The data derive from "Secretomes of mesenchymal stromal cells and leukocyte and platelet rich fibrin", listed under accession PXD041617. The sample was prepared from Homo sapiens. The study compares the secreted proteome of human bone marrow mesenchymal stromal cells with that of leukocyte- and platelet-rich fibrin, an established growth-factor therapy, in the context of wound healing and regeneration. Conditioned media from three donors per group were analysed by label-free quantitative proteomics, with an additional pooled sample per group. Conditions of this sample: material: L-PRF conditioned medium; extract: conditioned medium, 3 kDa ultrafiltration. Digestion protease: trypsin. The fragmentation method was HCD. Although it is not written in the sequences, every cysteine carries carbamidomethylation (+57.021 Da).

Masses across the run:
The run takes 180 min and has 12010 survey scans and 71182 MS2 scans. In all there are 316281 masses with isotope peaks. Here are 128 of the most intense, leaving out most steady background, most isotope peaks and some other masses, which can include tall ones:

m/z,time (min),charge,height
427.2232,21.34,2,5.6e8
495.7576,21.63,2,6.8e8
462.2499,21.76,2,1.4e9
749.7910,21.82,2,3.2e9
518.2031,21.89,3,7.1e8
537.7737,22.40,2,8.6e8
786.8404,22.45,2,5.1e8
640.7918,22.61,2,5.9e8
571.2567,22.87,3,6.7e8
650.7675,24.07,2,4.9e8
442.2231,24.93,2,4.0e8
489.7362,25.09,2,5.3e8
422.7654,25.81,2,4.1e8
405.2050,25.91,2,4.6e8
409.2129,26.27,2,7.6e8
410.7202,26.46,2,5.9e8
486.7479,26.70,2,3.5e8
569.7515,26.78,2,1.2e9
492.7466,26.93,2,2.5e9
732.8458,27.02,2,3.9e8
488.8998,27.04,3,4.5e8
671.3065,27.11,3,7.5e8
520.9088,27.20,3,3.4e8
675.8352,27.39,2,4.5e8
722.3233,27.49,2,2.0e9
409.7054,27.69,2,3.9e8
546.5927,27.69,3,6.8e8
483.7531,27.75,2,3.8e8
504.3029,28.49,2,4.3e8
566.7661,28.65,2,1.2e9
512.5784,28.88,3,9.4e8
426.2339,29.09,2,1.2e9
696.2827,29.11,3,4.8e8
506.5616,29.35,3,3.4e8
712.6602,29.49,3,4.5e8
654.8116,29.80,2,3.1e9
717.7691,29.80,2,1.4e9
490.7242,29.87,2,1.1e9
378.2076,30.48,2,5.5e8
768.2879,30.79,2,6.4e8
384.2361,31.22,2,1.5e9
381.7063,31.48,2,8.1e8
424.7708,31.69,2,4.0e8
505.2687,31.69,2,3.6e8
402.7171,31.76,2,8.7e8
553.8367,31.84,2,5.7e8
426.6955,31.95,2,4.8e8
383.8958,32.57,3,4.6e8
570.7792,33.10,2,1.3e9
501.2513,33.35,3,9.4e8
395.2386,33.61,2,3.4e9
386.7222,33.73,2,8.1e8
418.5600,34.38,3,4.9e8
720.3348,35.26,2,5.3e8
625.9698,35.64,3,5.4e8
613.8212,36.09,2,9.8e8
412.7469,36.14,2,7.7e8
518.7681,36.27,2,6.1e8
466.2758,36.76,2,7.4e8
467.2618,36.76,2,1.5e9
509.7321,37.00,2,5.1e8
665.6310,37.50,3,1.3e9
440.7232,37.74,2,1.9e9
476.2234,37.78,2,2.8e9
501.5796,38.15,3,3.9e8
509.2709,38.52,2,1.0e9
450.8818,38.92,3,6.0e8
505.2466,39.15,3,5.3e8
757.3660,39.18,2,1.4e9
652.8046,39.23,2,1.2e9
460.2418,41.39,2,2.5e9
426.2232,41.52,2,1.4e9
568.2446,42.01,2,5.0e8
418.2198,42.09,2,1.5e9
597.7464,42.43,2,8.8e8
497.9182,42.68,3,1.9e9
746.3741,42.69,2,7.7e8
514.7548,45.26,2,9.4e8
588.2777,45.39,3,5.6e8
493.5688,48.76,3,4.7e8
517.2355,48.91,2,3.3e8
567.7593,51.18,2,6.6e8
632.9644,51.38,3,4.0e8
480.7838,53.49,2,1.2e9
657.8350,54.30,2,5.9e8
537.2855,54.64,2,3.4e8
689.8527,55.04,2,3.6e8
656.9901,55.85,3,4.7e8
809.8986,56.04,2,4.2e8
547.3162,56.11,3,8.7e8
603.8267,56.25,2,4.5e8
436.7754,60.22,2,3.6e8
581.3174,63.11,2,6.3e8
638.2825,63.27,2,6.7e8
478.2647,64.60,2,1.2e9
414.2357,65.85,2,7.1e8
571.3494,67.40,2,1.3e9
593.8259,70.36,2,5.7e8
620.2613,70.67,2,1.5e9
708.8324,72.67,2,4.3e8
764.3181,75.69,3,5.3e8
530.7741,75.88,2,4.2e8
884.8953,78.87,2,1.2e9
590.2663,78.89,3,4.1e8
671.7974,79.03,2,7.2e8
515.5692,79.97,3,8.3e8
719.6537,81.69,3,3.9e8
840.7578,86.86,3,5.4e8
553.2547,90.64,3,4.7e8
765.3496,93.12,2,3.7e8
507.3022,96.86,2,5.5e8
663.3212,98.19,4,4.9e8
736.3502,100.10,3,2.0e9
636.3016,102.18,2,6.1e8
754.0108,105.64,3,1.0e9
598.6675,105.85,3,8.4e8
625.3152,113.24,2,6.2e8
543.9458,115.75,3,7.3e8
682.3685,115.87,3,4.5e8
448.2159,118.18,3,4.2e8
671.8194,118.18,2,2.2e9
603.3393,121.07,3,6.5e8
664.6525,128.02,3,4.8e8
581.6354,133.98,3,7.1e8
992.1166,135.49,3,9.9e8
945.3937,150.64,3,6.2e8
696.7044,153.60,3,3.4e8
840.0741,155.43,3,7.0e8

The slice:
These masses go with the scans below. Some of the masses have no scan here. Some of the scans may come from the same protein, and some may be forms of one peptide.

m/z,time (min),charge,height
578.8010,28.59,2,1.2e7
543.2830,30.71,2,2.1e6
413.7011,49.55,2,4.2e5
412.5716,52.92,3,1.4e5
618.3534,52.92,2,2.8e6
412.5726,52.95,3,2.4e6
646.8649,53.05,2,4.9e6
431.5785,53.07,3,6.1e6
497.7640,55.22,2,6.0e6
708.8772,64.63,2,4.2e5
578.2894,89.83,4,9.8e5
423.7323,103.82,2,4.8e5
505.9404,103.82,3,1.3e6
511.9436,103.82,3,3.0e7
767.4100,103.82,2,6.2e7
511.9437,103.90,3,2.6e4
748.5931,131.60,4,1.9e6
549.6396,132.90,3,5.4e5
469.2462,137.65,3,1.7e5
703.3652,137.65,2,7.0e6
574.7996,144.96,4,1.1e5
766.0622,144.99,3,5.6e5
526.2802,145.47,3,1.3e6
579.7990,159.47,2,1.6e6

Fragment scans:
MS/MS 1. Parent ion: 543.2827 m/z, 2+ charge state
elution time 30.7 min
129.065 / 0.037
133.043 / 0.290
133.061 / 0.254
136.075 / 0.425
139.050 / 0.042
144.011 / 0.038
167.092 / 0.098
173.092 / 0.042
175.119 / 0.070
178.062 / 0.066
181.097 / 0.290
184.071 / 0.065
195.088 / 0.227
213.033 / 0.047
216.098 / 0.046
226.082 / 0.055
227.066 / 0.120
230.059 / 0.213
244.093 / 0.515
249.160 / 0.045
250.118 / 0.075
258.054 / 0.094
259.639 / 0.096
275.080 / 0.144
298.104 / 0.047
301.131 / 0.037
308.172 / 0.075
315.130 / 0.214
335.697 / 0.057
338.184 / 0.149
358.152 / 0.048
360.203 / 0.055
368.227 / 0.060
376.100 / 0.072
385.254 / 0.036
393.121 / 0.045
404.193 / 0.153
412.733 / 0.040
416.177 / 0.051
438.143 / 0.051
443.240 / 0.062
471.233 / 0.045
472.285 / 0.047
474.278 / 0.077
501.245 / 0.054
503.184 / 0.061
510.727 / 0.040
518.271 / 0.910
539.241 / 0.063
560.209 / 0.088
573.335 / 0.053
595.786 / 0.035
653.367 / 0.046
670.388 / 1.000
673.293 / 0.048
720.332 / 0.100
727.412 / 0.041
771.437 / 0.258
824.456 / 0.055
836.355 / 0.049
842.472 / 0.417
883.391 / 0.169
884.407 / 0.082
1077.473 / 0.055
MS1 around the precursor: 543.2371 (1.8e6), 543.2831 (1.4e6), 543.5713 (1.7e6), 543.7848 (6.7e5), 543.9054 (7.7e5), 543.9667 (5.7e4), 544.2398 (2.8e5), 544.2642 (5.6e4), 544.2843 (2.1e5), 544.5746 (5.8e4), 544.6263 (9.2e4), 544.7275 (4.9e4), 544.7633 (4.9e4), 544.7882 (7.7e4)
Candidate peptides: {"DQATPTSPIR": "very strong, 99%"}
Protein: Filamin-A (FLNA, P21333)
Peak annotations:
m/z 175.119: y1
m/z 216.098: a2
m/z 226.082: b2-H2O
m/z 227.066: b2-NH3
m/z 244.093: b2
m/z 298.104: b3-NH3
m/z 315.130: b3
m/z 335.697: y6 2+
m/z 368.227: y3-NH3
m/z 385.254: y3
m/z 412.733: y8-H2O 2+
m/z 416.177: b4
m/z 472.285: y4
m/z 573.335: y5
m/z 653.367: y6-NH3
m/z 670.388: y6
m/z 771.437: y7
m/z 824.456: y8-H2O
m/z 842.472: y8

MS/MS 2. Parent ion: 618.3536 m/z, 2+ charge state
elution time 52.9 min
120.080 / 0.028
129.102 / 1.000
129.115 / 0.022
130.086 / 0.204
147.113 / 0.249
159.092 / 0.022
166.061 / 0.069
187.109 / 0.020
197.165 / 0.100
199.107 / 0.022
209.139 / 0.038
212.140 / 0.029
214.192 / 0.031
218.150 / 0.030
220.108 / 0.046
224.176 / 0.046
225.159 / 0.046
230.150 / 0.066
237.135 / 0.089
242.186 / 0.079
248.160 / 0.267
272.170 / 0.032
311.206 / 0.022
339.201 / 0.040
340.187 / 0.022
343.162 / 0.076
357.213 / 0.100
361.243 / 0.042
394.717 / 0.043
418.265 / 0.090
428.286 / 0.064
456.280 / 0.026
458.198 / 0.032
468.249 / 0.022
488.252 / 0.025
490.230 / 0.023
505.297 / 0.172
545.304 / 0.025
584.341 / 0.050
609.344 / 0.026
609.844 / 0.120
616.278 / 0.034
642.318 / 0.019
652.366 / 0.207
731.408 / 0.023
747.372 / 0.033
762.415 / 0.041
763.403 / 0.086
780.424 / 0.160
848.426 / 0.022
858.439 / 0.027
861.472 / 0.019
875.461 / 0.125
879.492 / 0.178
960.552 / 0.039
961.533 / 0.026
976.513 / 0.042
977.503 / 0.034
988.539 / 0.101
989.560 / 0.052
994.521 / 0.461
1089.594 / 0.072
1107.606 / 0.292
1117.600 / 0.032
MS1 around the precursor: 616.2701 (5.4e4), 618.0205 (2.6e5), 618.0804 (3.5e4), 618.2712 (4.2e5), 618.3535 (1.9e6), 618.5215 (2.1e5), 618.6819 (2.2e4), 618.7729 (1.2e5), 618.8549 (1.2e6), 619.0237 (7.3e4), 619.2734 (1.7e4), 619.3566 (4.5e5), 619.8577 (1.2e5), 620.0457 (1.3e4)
Candidate peptides: {"KLDVQFSGLTK": "very strong, 99%"}
Protein: Filamin-A (FLNA, P21333)
Peak annotations:
m/z 120.080: imm F
m/z 129.102: y1-H2O
m/z 130.086: y1-NH3
m/z 147.113: y1
m/z 214.192: a2
m/z 224.176: b2-H2O
m/z 225.159: b2-NH3
m/z 230.150: y2-H2O
m/z 242.186: b2
m/z 248.160: y2
m/z 339.201: b3-H2O
m/z 340.187: b3-NH3
m/z 343.162: DVQ internal
m/z 357.213: b3
m/z 361.243: y3
m/z 418.265: y4
m/z 428.286: a4
m/z 456.280: b4
m/z 490.230: DVQF internal
m/z 505.297: y5
m/z 545.304: b10 2+
m/z 584.341: b5
m/z 609.344: precursor-H2O 2+
m/z 609.844: precursor-NH3 2+
m/z 652.366: y6
m/z 731.408: b6
m/z 762.415: y7-H2O
m/z 763.403: y7-NH3
m/z 780.424: y7
m/z 858.439: b8-NH3
m/z 875.461: b8
m/z 879.492: y8
m/z 960.552: a9
m/z 976.513: y9-H2O
m/z 988.539: b9
m/z 994.521: y9
m/z 1089.594: b10
m/z 1107.606: y10

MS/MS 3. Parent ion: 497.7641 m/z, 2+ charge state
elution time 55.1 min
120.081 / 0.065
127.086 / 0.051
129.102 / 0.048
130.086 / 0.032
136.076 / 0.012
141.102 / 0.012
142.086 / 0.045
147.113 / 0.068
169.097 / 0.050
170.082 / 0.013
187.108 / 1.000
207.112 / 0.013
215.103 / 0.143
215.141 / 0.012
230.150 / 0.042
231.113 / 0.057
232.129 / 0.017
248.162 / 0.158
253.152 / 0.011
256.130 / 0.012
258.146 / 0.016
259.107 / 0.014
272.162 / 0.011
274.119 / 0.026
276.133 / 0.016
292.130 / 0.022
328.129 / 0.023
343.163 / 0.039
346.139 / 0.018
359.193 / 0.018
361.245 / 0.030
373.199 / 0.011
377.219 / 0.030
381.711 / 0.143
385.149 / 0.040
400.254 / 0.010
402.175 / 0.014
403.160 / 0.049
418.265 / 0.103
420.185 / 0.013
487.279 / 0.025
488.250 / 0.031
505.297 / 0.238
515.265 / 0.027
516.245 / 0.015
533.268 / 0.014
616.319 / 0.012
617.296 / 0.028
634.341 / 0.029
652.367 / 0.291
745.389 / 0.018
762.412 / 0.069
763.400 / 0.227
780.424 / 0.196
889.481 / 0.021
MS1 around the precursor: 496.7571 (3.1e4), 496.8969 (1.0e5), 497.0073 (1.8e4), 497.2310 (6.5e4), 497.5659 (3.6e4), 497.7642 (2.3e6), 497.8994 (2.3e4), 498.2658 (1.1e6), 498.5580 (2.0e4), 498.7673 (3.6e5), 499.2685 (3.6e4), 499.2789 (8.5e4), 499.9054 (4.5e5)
Against scan 2, the neutral mass is about 241.18 Da lighter. The peaks in common include that scan's y1, y2, y3, y4, y5, y6 and y7. Shifted by that mass: scan 2's b4 to 215.103 (b2 here), b5 to 343.163 (b3 here).
Candidate peptides: {"DVQFSGLTK": "very strong, 99%"}
Protein: Filamin-A (FLNA, P21333)
Peak annotations:
m/z 120.081: imm F
m/z 129.102: y1-H2O
m/z 130.086: y1-NH3
m/z 147.113: y1
m/z 187.108: a2
m/z 215.103: b2
m/z 215.141: LT internal
m/z 230.150: y2-H2O
m/z 248.162: y2
m/z 253.152: y5 2+
m/z 258.146: SGL internal
m/z 272.162: GLT internal
m/z 274.119: FSG-H2O internal
m/z 276.133: QF internal
m/z 292.130: FSG internal
m/z 343.163: b3
m/z 359.193: SGLT internal
m/z 361.245: y3
m/z 381.711: y7-H2O 2+
m/z 400.254: y4-H2O
m/z 418.265: y4
m/z 420.185: QFSG internal
m/z 505.297: y5
m/z 652.367: y6
m/z 762.412: y7-H2O
m/z 763.400: y7-NH3
m/z 780.424: y7

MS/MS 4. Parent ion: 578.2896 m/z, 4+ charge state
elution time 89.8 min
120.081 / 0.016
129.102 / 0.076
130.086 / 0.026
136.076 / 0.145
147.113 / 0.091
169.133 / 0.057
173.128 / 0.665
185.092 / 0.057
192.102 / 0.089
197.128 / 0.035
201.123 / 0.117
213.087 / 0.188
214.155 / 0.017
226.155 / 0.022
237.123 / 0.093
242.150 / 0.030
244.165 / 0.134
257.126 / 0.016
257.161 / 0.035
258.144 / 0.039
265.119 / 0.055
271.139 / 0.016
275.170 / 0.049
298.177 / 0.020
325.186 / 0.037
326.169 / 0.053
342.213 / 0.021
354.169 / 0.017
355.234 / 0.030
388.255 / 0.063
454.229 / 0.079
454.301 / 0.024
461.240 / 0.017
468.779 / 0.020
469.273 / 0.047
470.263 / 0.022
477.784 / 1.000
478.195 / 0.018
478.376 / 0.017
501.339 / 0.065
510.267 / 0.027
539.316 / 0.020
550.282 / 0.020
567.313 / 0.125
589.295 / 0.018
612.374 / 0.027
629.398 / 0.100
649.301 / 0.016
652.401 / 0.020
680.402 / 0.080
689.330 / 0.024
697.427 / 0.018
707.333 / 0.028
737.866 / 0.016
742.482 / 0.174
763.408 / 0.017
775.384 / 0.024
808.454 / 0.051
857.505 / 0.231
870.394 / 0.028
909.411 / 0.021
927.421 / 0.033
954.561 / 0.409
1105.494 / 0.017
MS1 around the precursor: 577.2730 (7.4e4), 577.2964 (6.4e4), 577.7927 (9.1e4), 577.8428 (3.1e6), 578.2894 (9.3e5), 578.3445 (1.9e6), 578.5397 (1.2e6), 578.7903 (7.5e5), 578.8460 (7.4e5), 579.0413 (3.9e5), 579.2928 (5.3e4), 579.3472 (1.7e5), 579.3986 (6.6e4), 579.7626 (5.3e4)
Candidate peptides: {"YTPVQQGPVGVNVTYGGDPIPK, carrying an aluminium ion in place of three protons (+23.958 Da) at an undetermined site": "weak, 40%", "anything else": "weak, 60%"}
Protein: Filamin-A (FLNA, P21333), if the peptide is right
Peak annotations:
m/z 129.102: y1-H2O
m/z 130.086: y1-NH3
m/z 136.076: imm Y
m/z 147.113: y1
m/z 226.155: y2-H2O
m/z 237.123: a2
m/z 244.165: y2
m/z 265.119: b2
m/z 354.169: y7 2+
m/z 454.301: y4
m/z 461.240: b4
m/z 589.295: b5
m/z 689.330: y7-H2O
m/z 707.333: y7
m/z 870.394: y8

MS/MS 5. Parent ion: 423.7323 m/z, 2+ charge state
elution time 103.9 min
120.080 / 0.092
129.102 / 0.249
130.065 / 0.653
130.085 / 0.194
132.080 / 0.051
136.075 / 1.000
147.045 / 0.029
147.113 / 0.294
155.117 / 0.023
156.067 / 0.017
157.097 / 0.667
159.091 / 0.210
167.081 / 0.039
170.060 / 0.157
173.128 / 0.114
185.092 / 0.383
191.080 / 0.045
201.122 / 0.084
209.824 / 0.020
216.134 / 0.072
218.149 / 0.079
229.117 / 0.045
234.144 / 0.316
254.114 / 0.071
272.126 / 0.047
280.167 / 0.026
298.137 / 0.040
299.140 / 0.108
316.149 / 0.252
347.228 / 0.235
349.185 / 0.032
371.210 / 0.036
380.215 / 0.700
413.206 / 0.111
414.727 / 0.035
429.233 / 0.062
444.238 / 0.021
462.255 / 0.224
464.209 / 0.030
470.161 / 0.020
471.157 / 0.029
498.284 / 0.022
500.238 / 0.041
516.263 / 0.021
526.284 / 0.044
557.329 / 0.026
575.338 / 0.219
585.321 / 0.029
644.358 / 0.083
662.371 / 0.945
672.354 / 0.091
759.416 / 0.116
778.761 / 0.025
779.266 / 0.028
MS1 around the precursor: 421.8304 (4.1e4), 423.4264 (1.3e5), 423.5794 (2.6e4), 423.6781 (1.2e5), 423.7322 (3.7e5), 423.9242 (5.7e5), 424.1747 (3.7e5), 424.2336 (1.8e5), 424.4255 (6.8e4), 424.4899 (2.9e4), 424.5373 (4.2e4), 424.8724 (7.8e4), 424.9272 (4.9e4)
Candidate peptides: {"SPSLDLSK": "very strong, 99%"}
Protein: Filamin-A (FLNA, P21333)
Peak annotations:
m/z 129.102: y1-H2O
m/z 130.085: y1-NH3
m/z 147.113: y1
m/z 157.097: a2
m/z 167.081: b2-H2O
m/z 173.128: SL-CO internal
m/z 185.092: b2
m/z 201.122: SL internal
m/z 216.134: y2-H2O
m/z 229.117: LD internal
m/z 234.144: y2
m/z 254.114: b3-H2O
m/z 272.126: b3
m/z 298.137: SLD-H2O internal
m/z 316.149: SLD internal
m/z 347.228: y3
m/z 371.210: y7-H2O 2+
m/z 380.215: y7 2+
m/z 414.727: precursor-H2O 2+
m/z 429.233: SLDL internal
m/z 462.255: y4
m/z 500.238: b5
m/z 526.284: PSLDL internal
m/z 557.329: y5-H2O
m/z 575.338: y5
m/z 644.358: y6-H2O
m/z 662.371: y6
m/z 759.416: y7

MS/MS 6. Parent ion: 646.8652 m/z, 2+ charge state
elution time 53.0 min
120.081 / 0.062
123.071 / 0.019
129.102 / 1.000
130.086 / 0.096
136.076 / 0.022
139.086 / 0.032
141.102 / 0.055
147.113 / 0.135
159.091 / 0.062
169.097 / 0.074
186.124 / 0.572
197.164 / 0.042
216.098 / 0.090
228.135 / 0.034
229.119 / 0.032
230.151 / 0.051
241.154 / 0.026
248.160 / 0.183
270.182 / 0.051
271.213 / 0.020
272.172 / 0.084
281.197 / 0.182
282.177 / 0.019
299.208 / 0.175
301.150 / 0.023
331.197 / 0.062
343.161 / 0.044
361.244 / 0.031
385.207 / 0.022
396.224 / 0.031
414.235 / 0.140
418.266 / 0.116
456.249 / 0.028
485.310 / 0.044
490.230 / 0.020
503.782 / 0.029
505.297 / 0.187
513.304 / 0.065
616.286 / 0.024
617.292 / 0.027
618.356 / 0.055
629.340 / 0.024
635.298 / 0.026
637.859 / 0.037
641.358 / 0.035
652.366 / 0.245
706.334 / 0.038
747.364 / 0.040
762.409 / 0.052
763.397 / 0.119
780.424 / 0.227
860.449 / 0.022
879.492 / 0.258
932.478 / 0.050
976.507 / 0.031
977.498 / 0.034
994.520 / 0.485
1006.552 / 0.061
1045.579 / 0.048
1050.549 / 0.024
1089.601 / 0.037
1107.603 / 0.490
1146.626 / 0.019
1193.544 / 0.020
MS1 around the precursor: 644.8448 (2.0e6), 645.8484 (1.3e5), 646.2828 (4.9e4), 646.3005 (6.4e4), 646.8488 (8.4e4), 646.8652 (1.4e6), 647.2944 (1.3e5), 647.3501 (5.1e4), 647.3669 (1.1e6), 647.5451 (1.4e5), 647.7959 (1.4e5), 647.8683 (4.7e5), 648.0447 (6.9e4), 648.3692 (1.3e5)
Compared with scan 2, the neutral mass is about 57.02 Da heavier. Recurring here: that scan's y3, y4, y5, y6, y7, y8, y9 and y10. Moved by the same mass: that scan's b2 to 299.208 (b3 here), b3 to 414.235 (b4 here), b4 to 513.304 (b5 here), b5 to 641.358 (b6 here), b8 to 932.478 (b9 here).
Candidate peptides: {"GKLDVQFSGLTK": "very strong, 99%"}
Protein: Filamin-A (FLNA, P21333)
Peak annotations:
m/z 120.081: imm F
m/z 129.102: y1-H2O
m/z 130.086: y1-NH3
m/z 147.113: y1
m/z 169.097: b2-NH3
m/z 186.124: b2
m/z 228.135: VQ internal
m/z 229.119: LD internal
m/z 230.151: y2-H2O
m/z 248.160: y2
m/z 271.213: a3
m/z 281.197: b3-H2O
m/z 299.208: b3
m/z 343.161: DVQ internal
m/z 361.244: y3
m/z 396.224: b4-H2O
m/z 414.235: b4
m/z 418.266: y4
m/z 456.249: LDVQ internal
m/z 485.310: a5
m/z 490.230: DVQF internal
m/z 505.297: y5
m/z 513.304: b5
m/z 618.356: y11 2+
m/z 637.859: precursor-H2O 2+
m/z 641.358: b6
m/z 652.366: y6
m/z 762.409: y7-H2O
m/z 763.397: y7-NH3
m/z 780.424: y7
m/z 879.492: y8
m/z 932.478: b9
m/z 976.507: y9-H2O
m/z 977.498: y9-NH3
m/z 994.520: y9
m/z 1089.601: y10-H2O
m/z 1107.603: y10

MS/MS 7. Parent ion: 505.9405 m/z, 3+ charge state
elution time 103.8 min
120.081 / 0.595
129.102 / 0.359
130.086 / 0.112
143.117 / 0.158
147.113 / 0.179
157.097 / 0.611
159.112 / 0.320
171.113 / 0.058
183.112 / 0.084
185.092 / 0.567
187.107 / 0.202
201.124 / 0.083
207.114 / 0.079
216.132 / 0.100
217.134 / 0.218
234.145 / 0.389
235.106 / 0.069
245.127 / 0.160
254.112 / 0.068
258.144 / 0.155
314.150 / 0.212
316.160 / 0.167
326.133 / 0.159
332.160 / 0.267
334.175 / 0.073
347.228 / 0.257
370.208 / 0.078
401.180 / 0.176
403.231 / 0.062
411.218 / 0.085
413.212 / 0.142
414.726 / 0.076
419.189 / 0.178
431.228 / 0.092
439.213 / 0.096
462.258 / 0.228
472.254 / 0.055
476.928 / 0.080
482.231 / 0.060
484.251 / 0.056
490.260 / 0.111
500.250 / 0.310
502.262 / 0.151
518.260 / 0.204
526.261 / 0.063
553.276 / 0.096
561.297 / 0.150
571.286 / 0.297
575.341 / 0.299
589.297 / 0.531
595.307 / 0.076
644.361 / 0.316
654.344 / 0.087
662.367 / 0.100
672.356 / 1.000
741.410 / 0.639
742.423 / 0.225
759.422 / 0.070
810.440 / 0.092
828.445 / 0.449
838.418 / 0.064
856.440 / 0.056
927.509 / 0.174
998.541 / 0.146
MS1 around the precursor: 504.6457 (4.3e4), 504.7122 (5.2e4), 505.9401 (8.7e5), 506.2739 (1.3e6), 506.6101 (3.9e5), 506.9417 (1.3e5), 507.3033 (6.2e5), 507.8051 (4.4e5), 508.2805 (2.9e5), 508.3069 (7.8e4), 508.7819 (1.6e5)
Candidate peptides: unidentified

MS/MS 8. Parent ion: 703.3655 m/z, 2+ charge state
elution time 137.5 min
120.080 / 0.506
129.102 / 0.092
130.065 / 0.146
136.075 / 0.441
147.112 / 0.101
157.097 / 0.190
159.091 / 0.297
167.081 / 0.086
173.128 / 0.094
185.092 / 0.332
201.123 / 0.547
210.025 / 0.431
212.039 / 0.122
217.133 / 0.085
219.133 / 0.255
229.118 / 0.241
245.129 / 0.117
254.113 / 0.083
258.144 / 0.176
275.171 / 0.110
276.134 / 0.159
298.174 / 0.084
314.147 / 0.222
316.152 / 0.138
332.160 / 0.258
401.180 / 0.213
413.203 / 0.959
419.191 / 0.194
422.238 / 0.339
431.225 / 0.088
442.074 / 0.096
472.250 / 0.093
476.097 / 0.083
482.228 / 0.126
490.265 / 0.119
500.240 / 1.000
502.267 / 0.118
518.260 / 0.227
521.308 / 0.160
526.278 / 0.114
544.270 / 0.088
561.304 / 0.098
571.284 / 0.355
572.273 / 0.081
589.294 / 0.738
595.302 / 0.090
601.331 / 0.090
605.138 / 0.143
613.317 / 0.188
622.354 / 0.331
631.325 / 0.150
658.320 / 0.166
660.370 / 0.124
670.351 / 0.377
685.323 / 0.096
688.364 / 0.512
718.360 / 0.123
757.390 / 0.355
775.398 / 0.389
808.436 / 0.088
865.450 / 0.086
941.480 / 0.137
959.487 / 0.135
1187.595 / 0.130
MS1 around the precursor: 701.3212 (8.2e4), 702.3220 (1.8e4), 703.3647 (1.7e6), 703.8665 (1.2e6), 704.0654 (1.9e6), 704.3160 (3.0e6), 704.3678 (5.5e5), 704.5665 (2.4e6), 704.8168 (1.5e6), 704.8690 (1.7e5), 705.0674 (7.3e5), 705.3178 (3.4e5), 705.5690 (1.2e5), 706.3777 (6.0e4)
Candidate peptides: {"SPFSVAVSPSLDLS": "very strong, 99%"}
Protein: Filamin-A (FLNA, P21333)
Peak annotations:
m/z 120.080: imm F
m/z 157.097: a2
m/z 167.081: b2-H2O
m/z 185.092: b2
m/z 201.123: y2-H2O
m/z 217.133: PF-CO internal
m/z 219.133: y2
m/z 229.118: LD internal
m/z 245.129: PF internal
m/z 258.144: SVA internal
m/z 298.174: PSL internal
m/z 314.147: b3-H2O
m/z 316.152: y3-H2O
m/z 332.160: b3
m/z 401.180: b4-H2O
m/z 413.203: PSLD internal
m/z 419.191: b4
m/z 431.225: PFSV internal
m/z 490.265: a5
m/z 502.267: PFSVA internal
m/z 518.260: b5
m/z 561.304: a6
m/z 571.284: b6-H2O
m/z 589.294: b6
m/z 601.331: PFSVAV internal
m/z 613.317: y6-H2O
m/z 631.325: y6
m/z 660.370: a7
m/z 670.351: b7-H2O
m/z 688.364: b7
m/z 718.360: y7
m/z 757.390: b8-H2O
m/z 775.398: b8
m/z 941.480: b10-H2O
m/z 959.487: b10
m/z 1187.595: b12

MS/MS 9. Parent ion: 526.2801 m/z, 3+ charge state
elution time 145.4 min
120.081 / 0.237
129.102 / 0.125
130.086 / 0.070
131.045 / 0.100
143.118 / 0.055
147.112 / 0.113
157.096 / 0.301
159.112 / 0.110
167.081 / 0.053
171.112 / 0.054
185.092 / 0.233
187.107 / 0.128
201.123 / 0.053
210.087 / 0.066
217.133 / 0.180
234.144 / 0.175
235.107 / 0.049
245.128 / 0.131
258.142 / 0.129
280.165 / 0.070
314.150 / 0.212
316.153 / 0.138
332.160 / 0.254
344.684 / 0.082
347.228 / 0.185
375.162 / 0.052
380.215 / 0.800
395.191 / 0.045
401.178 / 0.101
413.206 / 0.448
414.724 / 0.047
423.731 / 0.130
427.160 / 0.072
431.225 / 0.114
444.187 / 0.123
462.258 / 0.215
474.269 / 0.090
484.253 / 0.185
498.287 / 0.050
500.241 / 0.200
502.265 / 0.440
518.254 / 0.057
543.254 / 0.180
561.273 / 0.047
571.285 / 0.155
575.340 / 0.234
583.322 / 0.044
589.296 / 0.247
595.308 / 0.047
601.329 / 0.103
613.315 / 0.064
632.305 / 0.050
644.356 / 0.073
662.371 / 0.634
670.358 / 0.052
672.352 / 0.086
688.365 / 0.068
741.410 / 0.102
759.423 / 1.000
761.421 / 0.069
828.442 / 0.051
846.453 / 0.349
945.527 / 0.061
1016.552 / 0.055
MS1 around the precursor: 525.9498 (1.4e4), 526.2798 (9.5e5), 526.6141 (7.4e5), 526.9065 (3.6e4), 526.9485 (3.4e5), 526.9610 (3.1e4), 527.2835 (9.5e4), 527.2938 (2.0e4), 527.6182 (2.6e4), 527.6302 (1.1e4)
Candidate peptides: {"(carb)-SPFSVAVSPSLDLSK": "weak, 50%", "anything else": "weak, 50%"}
Protein: Filamin-A (FLNA, P21333), if the peptide is right
Peak annotations:
m/z 120.081: imm F
m/z 129.102: y1-H2O
m/z 130.086: y1-NH3
m/z 131.045: b1
m/z 143.118: VA-CO internal
m/z 147.112: y1
m/z 157.096: SP-CO internal
m/z 159.112: SV-CO internal
m/z 167.081: SP-H2O internal
m/z 171.112: VA internal
m/z 185.092: SP internal
m/z 187.107: SV internal
m/z 201.123: SL internal
m/z 210.087: b2-H2O
m/z 217.133: PF-CO internal
m/z 234.144: y2
m/z 235.107: FS internal
m/z 245.128: PF internal
m/z 258.142: SVA internal
m/z 314.150: PFS-H2O internal
m/z 332.160: PFS internal
m/z 347.228: y3
m/z 375.162: b3
m/z 380.215: y7 2+
m/z 414.724: y8-H2O 2+
m/z 423.731: y8 2+
m/z 431.225: PFSV internal
m/z 444.187: b4-H2O
m/z 462.258: y4
m/z 502.265: PFSVA internal
m/z 543.254: b5-H2O
m/z 561.273: b5
m/z 575.340: y5
m/z 601.329: PFSVAV internal
m/z 613.315: PSLDLS internal
m/z 632.305: b6
m/z 644.356: y6-H2O
m/z 662.371: y6
m/z 741.410: y7-H2O
m/z 759.423: y7
m/z 828.442: y8-H2O
m/z 846.453: y8
m/z 945.527: y9
m/z 1016.552: y10

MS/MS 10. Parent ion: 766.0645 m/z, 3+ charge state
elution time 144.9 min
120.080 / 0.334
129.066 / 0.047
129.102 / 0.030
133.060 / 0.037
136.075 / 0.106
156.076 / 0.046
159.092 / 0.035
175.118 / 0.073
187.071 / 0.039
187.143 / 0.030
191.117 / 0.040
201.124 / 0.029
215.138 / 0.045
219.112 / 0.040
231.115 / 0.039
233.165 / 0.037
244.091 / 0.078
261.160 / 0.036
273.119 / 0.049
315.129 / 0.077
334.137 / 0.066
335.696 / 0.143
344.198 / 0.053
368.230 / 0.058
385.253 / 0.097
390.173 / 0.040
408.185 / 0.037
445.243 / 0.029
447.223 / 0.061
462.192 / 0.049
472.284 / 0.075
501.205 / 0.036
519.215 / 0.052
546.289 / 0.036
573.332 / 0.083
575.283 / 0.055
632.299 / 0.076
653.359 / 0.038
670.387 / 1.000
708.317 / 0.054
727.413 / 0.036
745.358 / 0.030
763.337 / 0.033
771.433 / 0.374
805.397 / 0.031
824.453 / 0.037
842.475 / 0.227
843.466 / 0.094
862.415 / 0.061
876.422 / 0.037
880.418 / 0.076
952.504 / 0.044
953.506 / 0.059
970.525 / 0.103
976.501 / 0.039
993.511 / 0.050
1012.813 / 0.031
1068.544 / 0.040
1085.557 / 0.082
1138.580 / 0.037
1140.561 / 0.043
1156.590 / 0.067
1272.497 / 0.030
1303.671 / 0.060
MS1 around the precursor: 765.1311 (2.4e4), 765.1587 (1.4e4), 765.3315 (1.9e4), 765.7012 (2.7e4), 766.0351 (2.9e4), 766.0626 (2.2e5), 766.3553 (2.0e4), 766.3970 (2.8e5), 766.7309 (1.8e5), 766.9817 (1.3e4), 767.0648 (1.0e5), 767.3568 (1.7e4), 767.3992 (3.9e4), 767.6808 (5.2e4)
Relative to scan 1, this peptide measures about 1210.62 Da heavier. The peaks in common include that scan's y1, y3, y4, y5, y6, y6 2+, y7 and y8.
Candidate peptides: {"GAGSYTIMVLFADQATPTSPIR": "strong, 90%"}
Protein: Filamin-A (FLNA, P21333)
Peak annotations:
m/z 120.080: imm F
m/z 129.066: b2
m/z 136.075: imm Y
m/z 175.118: y1
m/z 187.071: AD internal
m/z 187.143: TI-CO internal
m/z 191.117: FA-CO internal
m/z 215.138: TI internal
m/z 219.112: FA internal
m/z 231.115: MV internal
m/z 233.165: LF-CO internal
m/z 244.091: DQ internal
m/z 261.160: LF internal
m/z 273.119: b4
m/z 315.129: ADQ internal
m/z 334.137: FAD internal
m/z 335.696: y6 2+
m/z 344.198: IMV internal
m/z 368.230: y3-NH3
m/z 385.253: y3
m/z 445.243: TIMV internal
m/z 447.223: LFAD internal
m/z 472.284: y4
m/z 519.215: b6-H2O
m/z 573.332: y5
m/z 632.299: b7-H2O
m/z 653.359: y6-NH3
m/z 670.387: y6
m/z 763.337: b8-H2O
m/z 771.433: y7
m/z 824.453: y8-H2O
m/z 842.475: y8
m/z 862.415: b9-H2O
m/z 880.418: b9
m/z 952.504: y9-H2O
m/z 953.506: y9-NH3
m/z 970.525: y9
m/z 993.511: b10
m/z 1068.544: y10-NH3
m/z 1085.557: y10
m/z 1138.580: y11-H2O
m/z 1140.561: b11
m/z 1156.590: y11
m/z 1303.671: y12

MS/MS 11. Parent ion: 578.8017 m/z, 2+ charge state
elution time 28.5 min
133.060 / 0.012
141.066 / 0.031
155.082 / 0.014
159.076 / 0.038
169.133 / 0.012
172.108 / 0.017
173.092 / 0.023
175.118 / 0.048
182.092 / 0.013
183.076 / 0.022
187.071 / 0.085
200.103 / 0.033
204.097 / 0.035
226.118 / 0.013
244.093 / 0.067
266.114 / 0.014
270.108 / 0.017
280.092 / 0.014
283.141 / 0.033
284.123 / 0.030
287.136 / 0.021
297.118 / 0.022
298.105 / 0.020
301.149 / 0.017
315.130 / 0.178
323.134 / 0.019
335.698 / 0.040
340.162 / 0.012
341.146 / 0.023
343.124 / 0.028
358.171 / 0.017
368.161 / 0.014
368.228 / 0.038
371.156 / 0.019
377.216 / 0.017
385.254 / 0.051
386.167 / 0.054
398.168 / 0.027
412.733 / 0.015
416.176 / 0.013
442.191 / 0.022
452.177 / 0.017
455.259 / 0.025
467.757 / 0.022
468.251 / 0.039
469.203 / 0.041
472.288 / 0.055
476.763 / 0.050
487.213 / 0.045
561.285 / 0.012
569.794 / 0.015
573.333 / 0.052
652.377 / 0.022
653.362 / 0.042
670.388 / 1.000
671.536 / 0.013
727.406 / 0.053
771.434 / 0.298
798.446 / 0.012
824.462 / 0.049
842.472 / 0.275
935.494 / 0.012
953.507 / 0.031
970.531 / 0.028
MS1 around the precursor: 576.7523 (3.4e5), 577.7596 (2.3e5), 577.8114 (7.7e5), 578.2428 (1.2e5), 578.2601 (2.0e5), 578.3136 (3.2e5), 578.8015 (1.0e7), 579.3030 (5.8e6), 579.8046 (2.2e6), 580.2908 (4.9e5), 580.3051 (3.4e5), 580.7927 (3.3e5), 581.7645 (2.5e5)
Against scan 1, this peptide measures about 71.04 Da heavier. Recurring here: that scan's y1, y3, y4, y5, y6, y6 2+, y7 and y8. Shifted by that mass: that scan's b2 to 315.130 (b3 here), b3 to 386.167 (b4 here), b4 to 487.213 (b5 here).
Candidate peptides: {"ADQATPTSPIR": "very strong, 99%"}
Protein: Filamin-A (FLNA, P21333)
Peak annotations:
m/z 155.082: AT-H2O internal
m/z 159.076: a2
m/z 172.108: QA-CO internal
m/z 173.092: AT internal
m/z 175.118: y1
m/z 187.071: b2
m/z 200.103: QA internal
m/z 244.093: DQ internal
m/z 283.141: QAT-H2O internal
m/z 287.136: a3
m/z 297.118: b3-H2O
m/z 298.105: b3-NH3
m/z 301.149: QAT internal
m/z 315.130: b3
m/z 335.698: y6 2+
m/z 358.171: a4
m/z 368.228: y3-NH3
m/z 377.216: y7-H2O 2+
m/z 385.254: y3
m/z 386.167: b4
m/z 412.733: y8-H2O 2+
m/z 416.176: DQAT internal
m/z 455.259: y4-NH3
m/z 469.203: b5-H2O
m/z 472.288: y4
m/z 476.763: y9-H2O 2+
m/z 487.213: b5
m/z 569.794: precursor-H2O 2+
m/z 573.333: y5
m/z 652.377: y6-H2O
m/z 653.362: y6-NH3
m/z 670.388: y6
m/z 771.434: y7
m/z 824.462: y8-H2O
m/z 842.472: y8
m/z 953.507: y9-NH3
m/z 970.531: y9

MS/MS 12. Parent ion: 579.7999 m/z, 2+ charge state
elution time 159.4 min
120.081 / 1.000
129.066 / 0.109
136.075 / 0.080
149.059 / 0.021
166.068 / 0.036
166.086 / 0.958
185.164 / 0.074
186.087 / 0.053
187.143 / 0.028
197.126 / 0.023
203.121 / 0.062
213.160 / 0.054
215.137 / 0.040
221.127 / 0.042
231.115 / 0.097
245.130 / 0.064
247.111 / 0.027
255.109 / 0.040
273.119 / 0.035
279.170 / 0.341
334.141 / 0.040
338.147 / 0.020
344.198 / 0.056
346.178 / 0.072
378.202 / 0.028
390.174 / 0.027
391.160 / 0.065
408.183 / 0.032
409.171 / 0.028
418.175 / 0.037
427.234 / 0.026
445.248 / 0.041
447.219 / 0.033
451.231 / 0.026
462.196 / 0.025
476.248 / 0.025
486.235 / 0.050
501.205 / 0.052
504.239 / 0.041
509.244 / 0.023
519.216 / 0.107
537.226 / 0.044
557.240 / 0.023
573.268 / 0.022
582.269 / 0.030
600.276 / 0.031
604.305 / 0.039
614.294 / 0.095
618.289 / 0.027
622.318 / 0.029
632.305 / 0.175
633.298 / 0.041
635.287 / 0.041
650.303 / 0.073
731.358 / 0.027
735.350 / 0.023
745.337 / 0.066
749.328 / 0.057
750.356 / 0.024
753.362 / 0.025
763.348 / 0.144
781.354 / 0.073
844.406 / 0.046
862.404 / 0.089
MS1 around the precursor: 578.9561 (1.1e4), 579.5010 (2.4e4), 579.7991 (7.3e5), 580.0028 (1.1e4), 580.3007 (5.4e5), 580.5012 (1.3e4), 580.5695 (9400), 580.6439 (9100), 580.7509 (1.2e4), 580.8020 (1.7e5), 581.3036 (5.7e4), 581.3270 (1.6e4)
Against scan 10, this peptide measures about 1137.59 Da lighter. Shared peaks include that scan's b2 and b4. Shifted by that mass: scan 10's y12 to 166.086 (y1 here).
Candidate peptides: {"GAGSYTIMVLF": "very strong, 99%"}
Protein: Filamin-A (FLNA, P21333)
Peak annotations:
m/z 120.081: imm F
m/z 129.066: b2
m/z 136.075: imm Y
m/z 166.086: y1
m/z 185.164: VL-CO internal
m/z 186.087: b3
m/z 187.143: TI-CO internal
m/z 197.126: TI-H2O internal
m/z 203.121: MV-CO internal
m/z 213.160: VL internal
m/z 215.137: TI internal
m/z 231.115: MV internal
m/z 245.130: IM internal
m/z 255.109: b4-H2O
m/z 273.119: b4
m/z 279.170: y2
m/z 344.198: IMV internal
m/z 346.178: TIM internal
m/z 378.202: YTI internal
m/z 409.171: GSYT internal
m/z 418.175: b5-H2O
m/z 445.248: TIMV internal
m/z 509.244: YTIM internal
m/z 519.216: b6-H2O
m/z 537.226: b6
m/z 632.305: b7-H2O
m/z 753.362: a8
m/z 763.348: b8-H2O
m/z 781.354: b8

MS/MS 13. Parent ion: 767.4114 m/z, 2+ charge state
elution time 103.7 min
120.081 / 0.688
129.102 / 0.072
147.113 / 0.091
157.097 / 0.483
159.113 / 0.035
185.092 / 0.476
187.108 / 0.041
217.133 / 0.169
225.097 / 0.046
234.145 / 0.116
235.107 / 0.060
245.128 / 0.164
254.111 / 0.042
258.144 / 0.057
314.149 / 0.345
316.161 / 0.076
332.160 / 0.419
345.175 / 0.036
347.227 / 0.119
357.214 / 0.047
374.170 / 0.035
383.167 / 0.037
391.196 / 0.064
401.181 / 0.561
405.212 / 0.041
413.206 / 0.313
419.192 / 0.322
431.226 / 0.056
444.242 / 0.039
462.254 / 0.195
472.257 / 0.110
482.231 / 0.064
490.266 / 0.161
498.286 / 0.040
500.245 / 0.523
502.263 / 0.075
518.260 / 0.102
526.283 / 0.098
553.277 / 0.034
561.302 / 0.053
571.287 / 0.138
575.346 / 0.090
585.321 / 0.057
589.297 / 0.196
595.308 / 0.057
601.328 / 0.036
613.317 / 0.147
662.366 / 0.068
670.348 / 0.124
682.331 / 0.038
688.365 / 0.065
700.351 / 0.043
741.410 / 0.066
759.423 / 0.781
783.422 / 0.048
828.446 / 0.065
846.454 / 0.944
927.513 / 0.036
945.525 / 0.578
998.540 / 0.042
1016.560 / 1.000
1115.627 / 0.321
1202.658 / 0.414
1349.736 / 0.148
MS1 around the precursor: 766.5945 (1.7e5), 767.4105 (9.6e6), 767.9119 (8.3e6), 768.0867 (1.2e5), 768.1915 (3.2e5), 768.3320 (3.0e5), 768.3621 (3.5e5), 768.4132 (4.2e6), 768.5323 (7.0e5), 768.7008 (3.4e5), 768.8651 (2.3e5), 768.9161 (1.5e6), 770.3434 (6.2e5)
Against scan 8, the neutral mass is about 128.09 Da heavier. Shared peaks include that scan's b2, b3, b4, b5, b6 and b7. Moved by the same mass: scan 8's y2 to 347.227 (y3 here), y6 to 759.423 (y7 here), y7 to 846.454 (y8 here).
Candidate peptides: {"SPFSVAVSPSLDLSK": "very strong, 99%"}
Protein: Filamin-A (FLNA, P21333)
Peak annotations:
m/z 120.081: imm F
m/z 129.102: y1-H2O
m/z 147.113: y1
m/z 157.097: a2
m/z 159.113: SV-CO internal
m/z 185.092: b2
m/z 187.108: SV internal
m/z 217.133: PF-CO internal
m/z 234.145: y2
m/z 235.107: FS internal
m/z 245.128: PF internal
m/z 258.144: SVA internal
m/z 314.149: b3-H2O
m/z 332.160: b3
m/z 347.227: y3
m/z 357.214: SVAV internal
m/z 391.196: a4
m/z 401.181: b4-H2O
m/z 405.212: FSVA internal
m/z 413.206: PSLD internal
m/z 419.192: b4
m/z 431.226: PFSV internal
m/z 444.242: y4-H2O
m/z 462.254: y4
m/z 490.266: a5
m/z 500.245: b5-H2O
m/z 502.263: PFSVA internal
m/z 518.260: b5
m/z 526.283: PSLDL internal
m/z 561.302: a6
m/z 571.287: b6-H2O
m/z 589.297: b6
m/z 613.317: PSLDLS internal
m/z 662.366: y6
m/z 670.348: b7-H2O
m/z 688.365: b7
m/z 741.410: y7-H2O
m/z 759.423: y7
m/z 828.446: y8-H2O
m/z 846.454: y8
m/z 927.513: y9-H2O
m/z 945.525: y9
m/z 998.540: y10-H2O
m/z 1016.560: y10
m/z 1115.627: y11
m/z 1202.658: y12
m/z 1349.736: y13

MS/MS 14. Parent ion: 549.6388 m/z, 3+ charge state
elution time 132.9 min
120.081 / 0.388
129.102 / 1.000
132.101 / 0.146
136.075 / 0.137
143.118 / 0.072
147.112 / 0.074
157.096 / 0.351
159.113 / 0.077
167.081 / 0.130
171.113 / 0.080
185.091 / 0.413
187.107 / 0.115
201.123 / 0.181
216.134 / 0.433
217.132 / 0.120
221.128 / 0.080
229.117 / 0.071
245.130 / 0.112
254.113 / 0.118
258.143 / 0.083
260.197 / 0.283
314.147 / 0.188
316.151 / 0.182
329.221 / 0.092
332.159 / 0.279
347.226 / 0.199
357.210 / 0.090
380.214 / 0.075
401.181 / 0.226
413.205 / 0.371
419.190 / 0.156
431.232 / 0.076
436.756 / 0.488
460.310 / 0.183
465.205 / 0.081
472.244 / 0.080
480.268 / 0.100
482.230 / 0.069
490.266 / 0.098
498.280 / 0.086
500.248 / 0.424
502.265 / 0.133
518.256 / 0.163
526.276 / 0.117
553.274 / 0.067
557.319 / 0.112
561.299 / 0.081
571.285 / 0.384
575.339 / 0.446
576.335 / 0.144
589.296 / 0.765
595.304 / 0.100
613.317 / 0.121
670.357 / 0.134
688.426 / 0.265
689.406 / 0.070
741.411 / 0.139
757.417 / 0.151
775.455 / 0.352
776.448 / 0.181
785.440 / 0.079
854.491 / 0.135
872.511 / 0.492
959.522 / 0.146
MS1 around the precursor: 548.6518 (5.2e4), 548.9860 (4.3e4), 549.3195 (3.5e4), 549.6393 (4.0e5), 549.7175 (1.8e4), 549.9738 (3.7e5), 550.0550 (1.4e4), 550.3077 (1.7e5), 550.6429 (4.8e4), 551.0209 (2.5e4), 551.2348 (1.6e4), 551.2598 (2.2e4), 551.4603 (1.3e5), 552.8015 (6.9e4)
Compared with scan 13, the neutral mass is about 113.09 Da heavier. The peaks in common include that scan's b2, b3, b4, b5 and b6. Moved by the same mass: scan 13's y1 to 260.197 (y2 here), y2 to 347.226 (y3 here), y3 to 460.310 (y4 here), y4 to 575.339 (y5 here), y6 to 775.455 (y7 here).
Candidate peptides: {"SPFSVAVSPSLDLSKI": "very strong, 99%"}
Protein: Filamin-A (FLNA, P21333)
Peak annotations:
m/z 120.081: imm F
m/z 132.101: y1
m/z 143.118: VA-CO internal
m/z 157.096: a2
m/z 159.113: SV-CO internal
m/z 167.081: b2-H2O
m/z 171.113: VA internal
m/z 185.091: b2
m/z 187.107: SV internal
m/z 201.123: SL internal
m/z 216.134: SK internal
m/z 217.132: PF-CO internal
m/z 229.117: LD internal
m/z 245.130: PF internal
m/z 258.143: SVA internal
m/z 260.197: y2
m/z 314.147: b3-H2O
m/z 316.151: SLD internal
m/z 329.221: y3-H2O
m/z 332.159: b3
m/z 347.226: y3
m/z 357.210: SVAV internal
m/z 401.181: b4-H2O
m/z 419.190: b4
m/z 436.756: y8 2+
m/z 460.310: y4
m/z 480.268: y9 2+
m/z 490.266: a5
m/z 500.248: b5-H2O
m/z 502.265: PFSVA internal
m/z 518.256: b5
m/z 557.319: y5-H2O
m/z 561.299: a6
m/z 571.285: b6-H2O
m/z 575.339: y5
m/z 589.296: b6
m/z 613.317: PSLDLS internal
m/z 670.357: b7-H2O
m/z 688.426: y6
m/z 775.455: y7
m/z 854.491: y8-H2O
m/z 872.511: y8
m/z 959.522: y9

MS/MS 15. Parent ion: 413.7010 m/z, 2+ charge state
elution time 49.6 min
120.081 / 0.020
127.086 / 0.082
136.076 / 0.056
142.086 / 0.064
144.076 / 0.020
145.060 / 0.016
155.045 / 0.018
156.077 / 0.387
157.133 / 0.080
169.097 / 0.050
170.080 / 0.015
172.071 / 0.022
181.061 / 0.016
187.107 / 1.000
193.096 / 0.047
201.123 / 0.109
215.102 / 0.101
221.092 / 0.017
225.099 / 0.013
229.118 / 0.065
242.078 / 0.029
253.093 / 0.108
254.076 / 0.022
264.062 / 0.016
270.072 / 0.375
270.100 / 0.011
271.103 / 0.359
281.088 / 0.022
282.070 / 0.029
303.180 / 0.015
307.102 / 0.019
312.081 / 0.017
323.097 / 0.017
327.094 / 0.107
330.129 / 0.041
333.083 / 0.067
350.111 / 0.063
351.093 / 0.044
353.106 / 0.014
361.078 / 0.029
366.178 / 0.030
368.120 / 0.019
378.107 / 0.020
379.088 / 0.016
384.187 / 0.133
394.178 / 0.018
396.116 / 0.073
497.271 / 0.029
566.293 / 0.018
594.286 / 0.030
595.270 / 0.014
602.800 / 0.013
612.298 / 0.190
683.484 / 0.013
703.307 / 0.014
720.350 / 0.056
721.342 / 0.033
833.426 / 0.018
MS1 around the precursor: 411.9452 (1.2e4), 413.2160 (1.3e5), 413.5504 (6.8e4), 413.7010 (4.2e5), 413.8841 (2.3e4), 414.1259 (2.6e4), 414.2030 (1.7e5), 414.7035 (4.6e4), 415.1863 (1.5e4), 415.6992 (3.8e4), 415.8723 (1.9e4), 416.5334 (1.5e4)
Candidate peptides: {"DVDIIDH": "very strong, 98%"}
Protein: Filamin-A (FLNA, P21333)
Peak annotations:
m/z 156.077: y1
m/z 187.107: a2
m/z 201.123: DI-CO internal
m/z 215.102: b2
m/z 229.118: DI internal
m/z 253.093: y2-H2O
m/z 271.103: y2
m/z 330.129: b3
m/z 366.178: y3-H2O
m/z 384.187: y3
m/z 497.271: y4
m/z 594.286: y5-H2O
m/z 612.298: y5

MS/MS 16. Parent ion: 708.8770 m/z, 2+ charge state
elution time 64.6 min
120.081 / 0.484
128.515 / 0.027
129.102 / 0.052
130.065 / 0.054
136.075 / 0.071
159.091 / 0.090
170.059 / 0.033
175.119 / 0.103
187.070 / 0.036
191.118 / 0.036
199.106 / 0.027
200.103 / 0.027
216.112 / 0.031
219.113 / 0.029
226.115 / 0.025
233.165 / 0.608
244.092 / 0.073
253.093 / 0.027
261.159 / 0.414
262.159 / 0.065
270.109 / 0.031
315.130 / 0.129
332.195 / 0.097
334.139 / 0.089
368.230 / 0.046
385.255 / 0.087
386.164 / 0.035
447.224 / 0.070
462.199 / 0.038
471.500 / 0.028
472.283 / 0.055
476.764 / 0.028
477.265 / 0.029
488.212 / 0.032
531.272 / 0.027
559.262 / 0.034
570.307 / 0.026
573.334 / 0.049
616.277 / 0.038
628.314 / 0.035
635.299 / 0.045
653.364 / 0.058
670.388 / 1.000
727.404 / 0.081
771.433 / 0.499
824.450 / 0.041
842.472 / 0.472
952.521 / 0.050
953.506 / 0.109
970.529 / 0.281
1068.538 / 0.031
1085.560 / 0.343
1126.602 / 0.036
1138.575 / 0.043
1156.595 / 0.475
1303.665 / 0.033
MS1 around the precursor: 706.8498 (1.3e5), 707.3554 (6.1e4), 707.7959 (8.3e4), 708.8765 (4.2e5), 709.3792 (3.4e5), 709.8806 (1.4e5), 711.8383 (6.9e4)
Against scan 11, the neutral mass is about 260.15 Da heavier. Recurring here: scan 11's y1, y3, y4, y5, y6, y7, y8 and y9. Shifted by that mass: scan 11's b2 to 447.224 (b4 here).
Candidate peptides: {"LFADQATPTSPIR": "very strong, 99%"}
Protein: Filamin-A (FLNA, P21333)
Peak annotations:
m/z 120.081: imm F
m/z 175.119: y1
m/z 187.070: AD internal
m/z 191.118: FA-CO internal
m/z 199.106: TP internal
m/z 200.103: QA internal
m/z 219.113: FA internal
m/z 233.165: a2
m/z 244.092: DQ internal
m/z 261.159: b2
m/z 315.130: ADQ internal
m/z 332.195: b3
m/z 334.139: FAD internal
m/z 368.230: y3-NH3
m/z 385.255: y3
m/z 386.164: ADQA internal
m/z 447.224: b4
m/z 462.199: FADQ internal
m/z 472.283: y4
m/z 476.764: y9-H2O 2+
m/z 477.265: y9-H2O 2+ iso1
m/z 573.334: y5
m/z 628.314: b6-H2O
m/z 653.364: y6-NH3
m/z 670.388: y6
m/z 771.433: y7
m/z 842.472: y8
m/z 952.521: y9-H2O
m/z 953.506: y9-NH3
m/z 970.529: y9
m/z 1068.538: y10-NH3
m/z 1085.560: y10
m/z 1138.575: y11-H2O
m/z 1156.595: y11
m/z 1303.665: y12

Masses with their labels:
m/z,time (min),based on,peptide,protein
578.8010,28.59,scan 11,ADQATPTSPIR,FLNA
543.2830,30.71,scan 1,DQATPTSPIR,FLNA
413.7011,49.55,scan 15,DVDIIDH,FLNA
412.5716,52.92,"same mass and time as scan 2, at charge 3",KLDVQFSGLTK,FLNA
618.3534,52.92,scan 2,KLDVQFSGLTK,FLNA
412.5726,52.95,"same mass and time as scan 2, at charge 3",KLDVQFSGLTK,FLNA
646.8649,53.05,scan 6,GKLDVQFSGLTK,FLNA
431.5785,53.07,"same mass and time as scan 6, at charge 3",GKLDVQFSGLTK,FLNA
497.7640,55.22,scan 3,DVQFSGLTK,FLNA
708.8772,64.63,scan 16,LFADQATPTSPIR,FLNA
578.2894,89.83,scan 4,"YTPVQQGPVGVNVTYGGDPIPK and an aluminium ion in place of three protons (+23.958 Da), position not fixed by the fragments (only a guess)","FLNA, if the peptide is right"
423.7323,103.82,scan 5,SPSLDLSK,FLNA
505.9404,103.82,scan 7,unassigned,-
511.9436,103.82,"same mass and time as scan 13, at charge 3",SPFSVAVSPSLDLSK,FLNA
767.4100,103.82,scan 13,SPFSVAVSPSLDLSK,FLNA
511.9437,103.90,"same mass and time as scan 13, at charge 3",SPFSVAVSPSLDLSK,FLNA
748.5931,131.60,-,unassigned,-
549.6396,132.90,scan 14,SPFSVAVSPSLDLSKI,FLNA
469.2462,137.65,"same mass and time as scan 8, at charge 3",SPFSVAVSPSLDLS,FLNA
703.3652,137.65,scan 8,SPFSVAVSPSLDLS,FLNA
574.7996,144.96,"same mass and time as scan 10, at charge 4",GAGSYTIMVLFADQATPTSPIR,FLNA
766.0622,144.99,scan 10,GAGSYTIMVLFADQATPTSPIR,FLNA
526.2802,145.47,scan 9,(carb)-SPFSVAVSPSLDLSK (only a guess),"FLNA, if the peptide is right"
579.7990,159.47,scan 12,GAGSYTIMVLF,FLNA

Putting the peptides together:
- Scans 1, 2, 3, 5, 6, 8, 10, 11, 12, 13, 14, 15 and 16: 13 peptides of Filamin-A (FLNA, P21333). These scans cover residues 842-863, 905-916, 922-928 and 959-974 of its 2647 residues. Scans 4 and 9 may belong here too.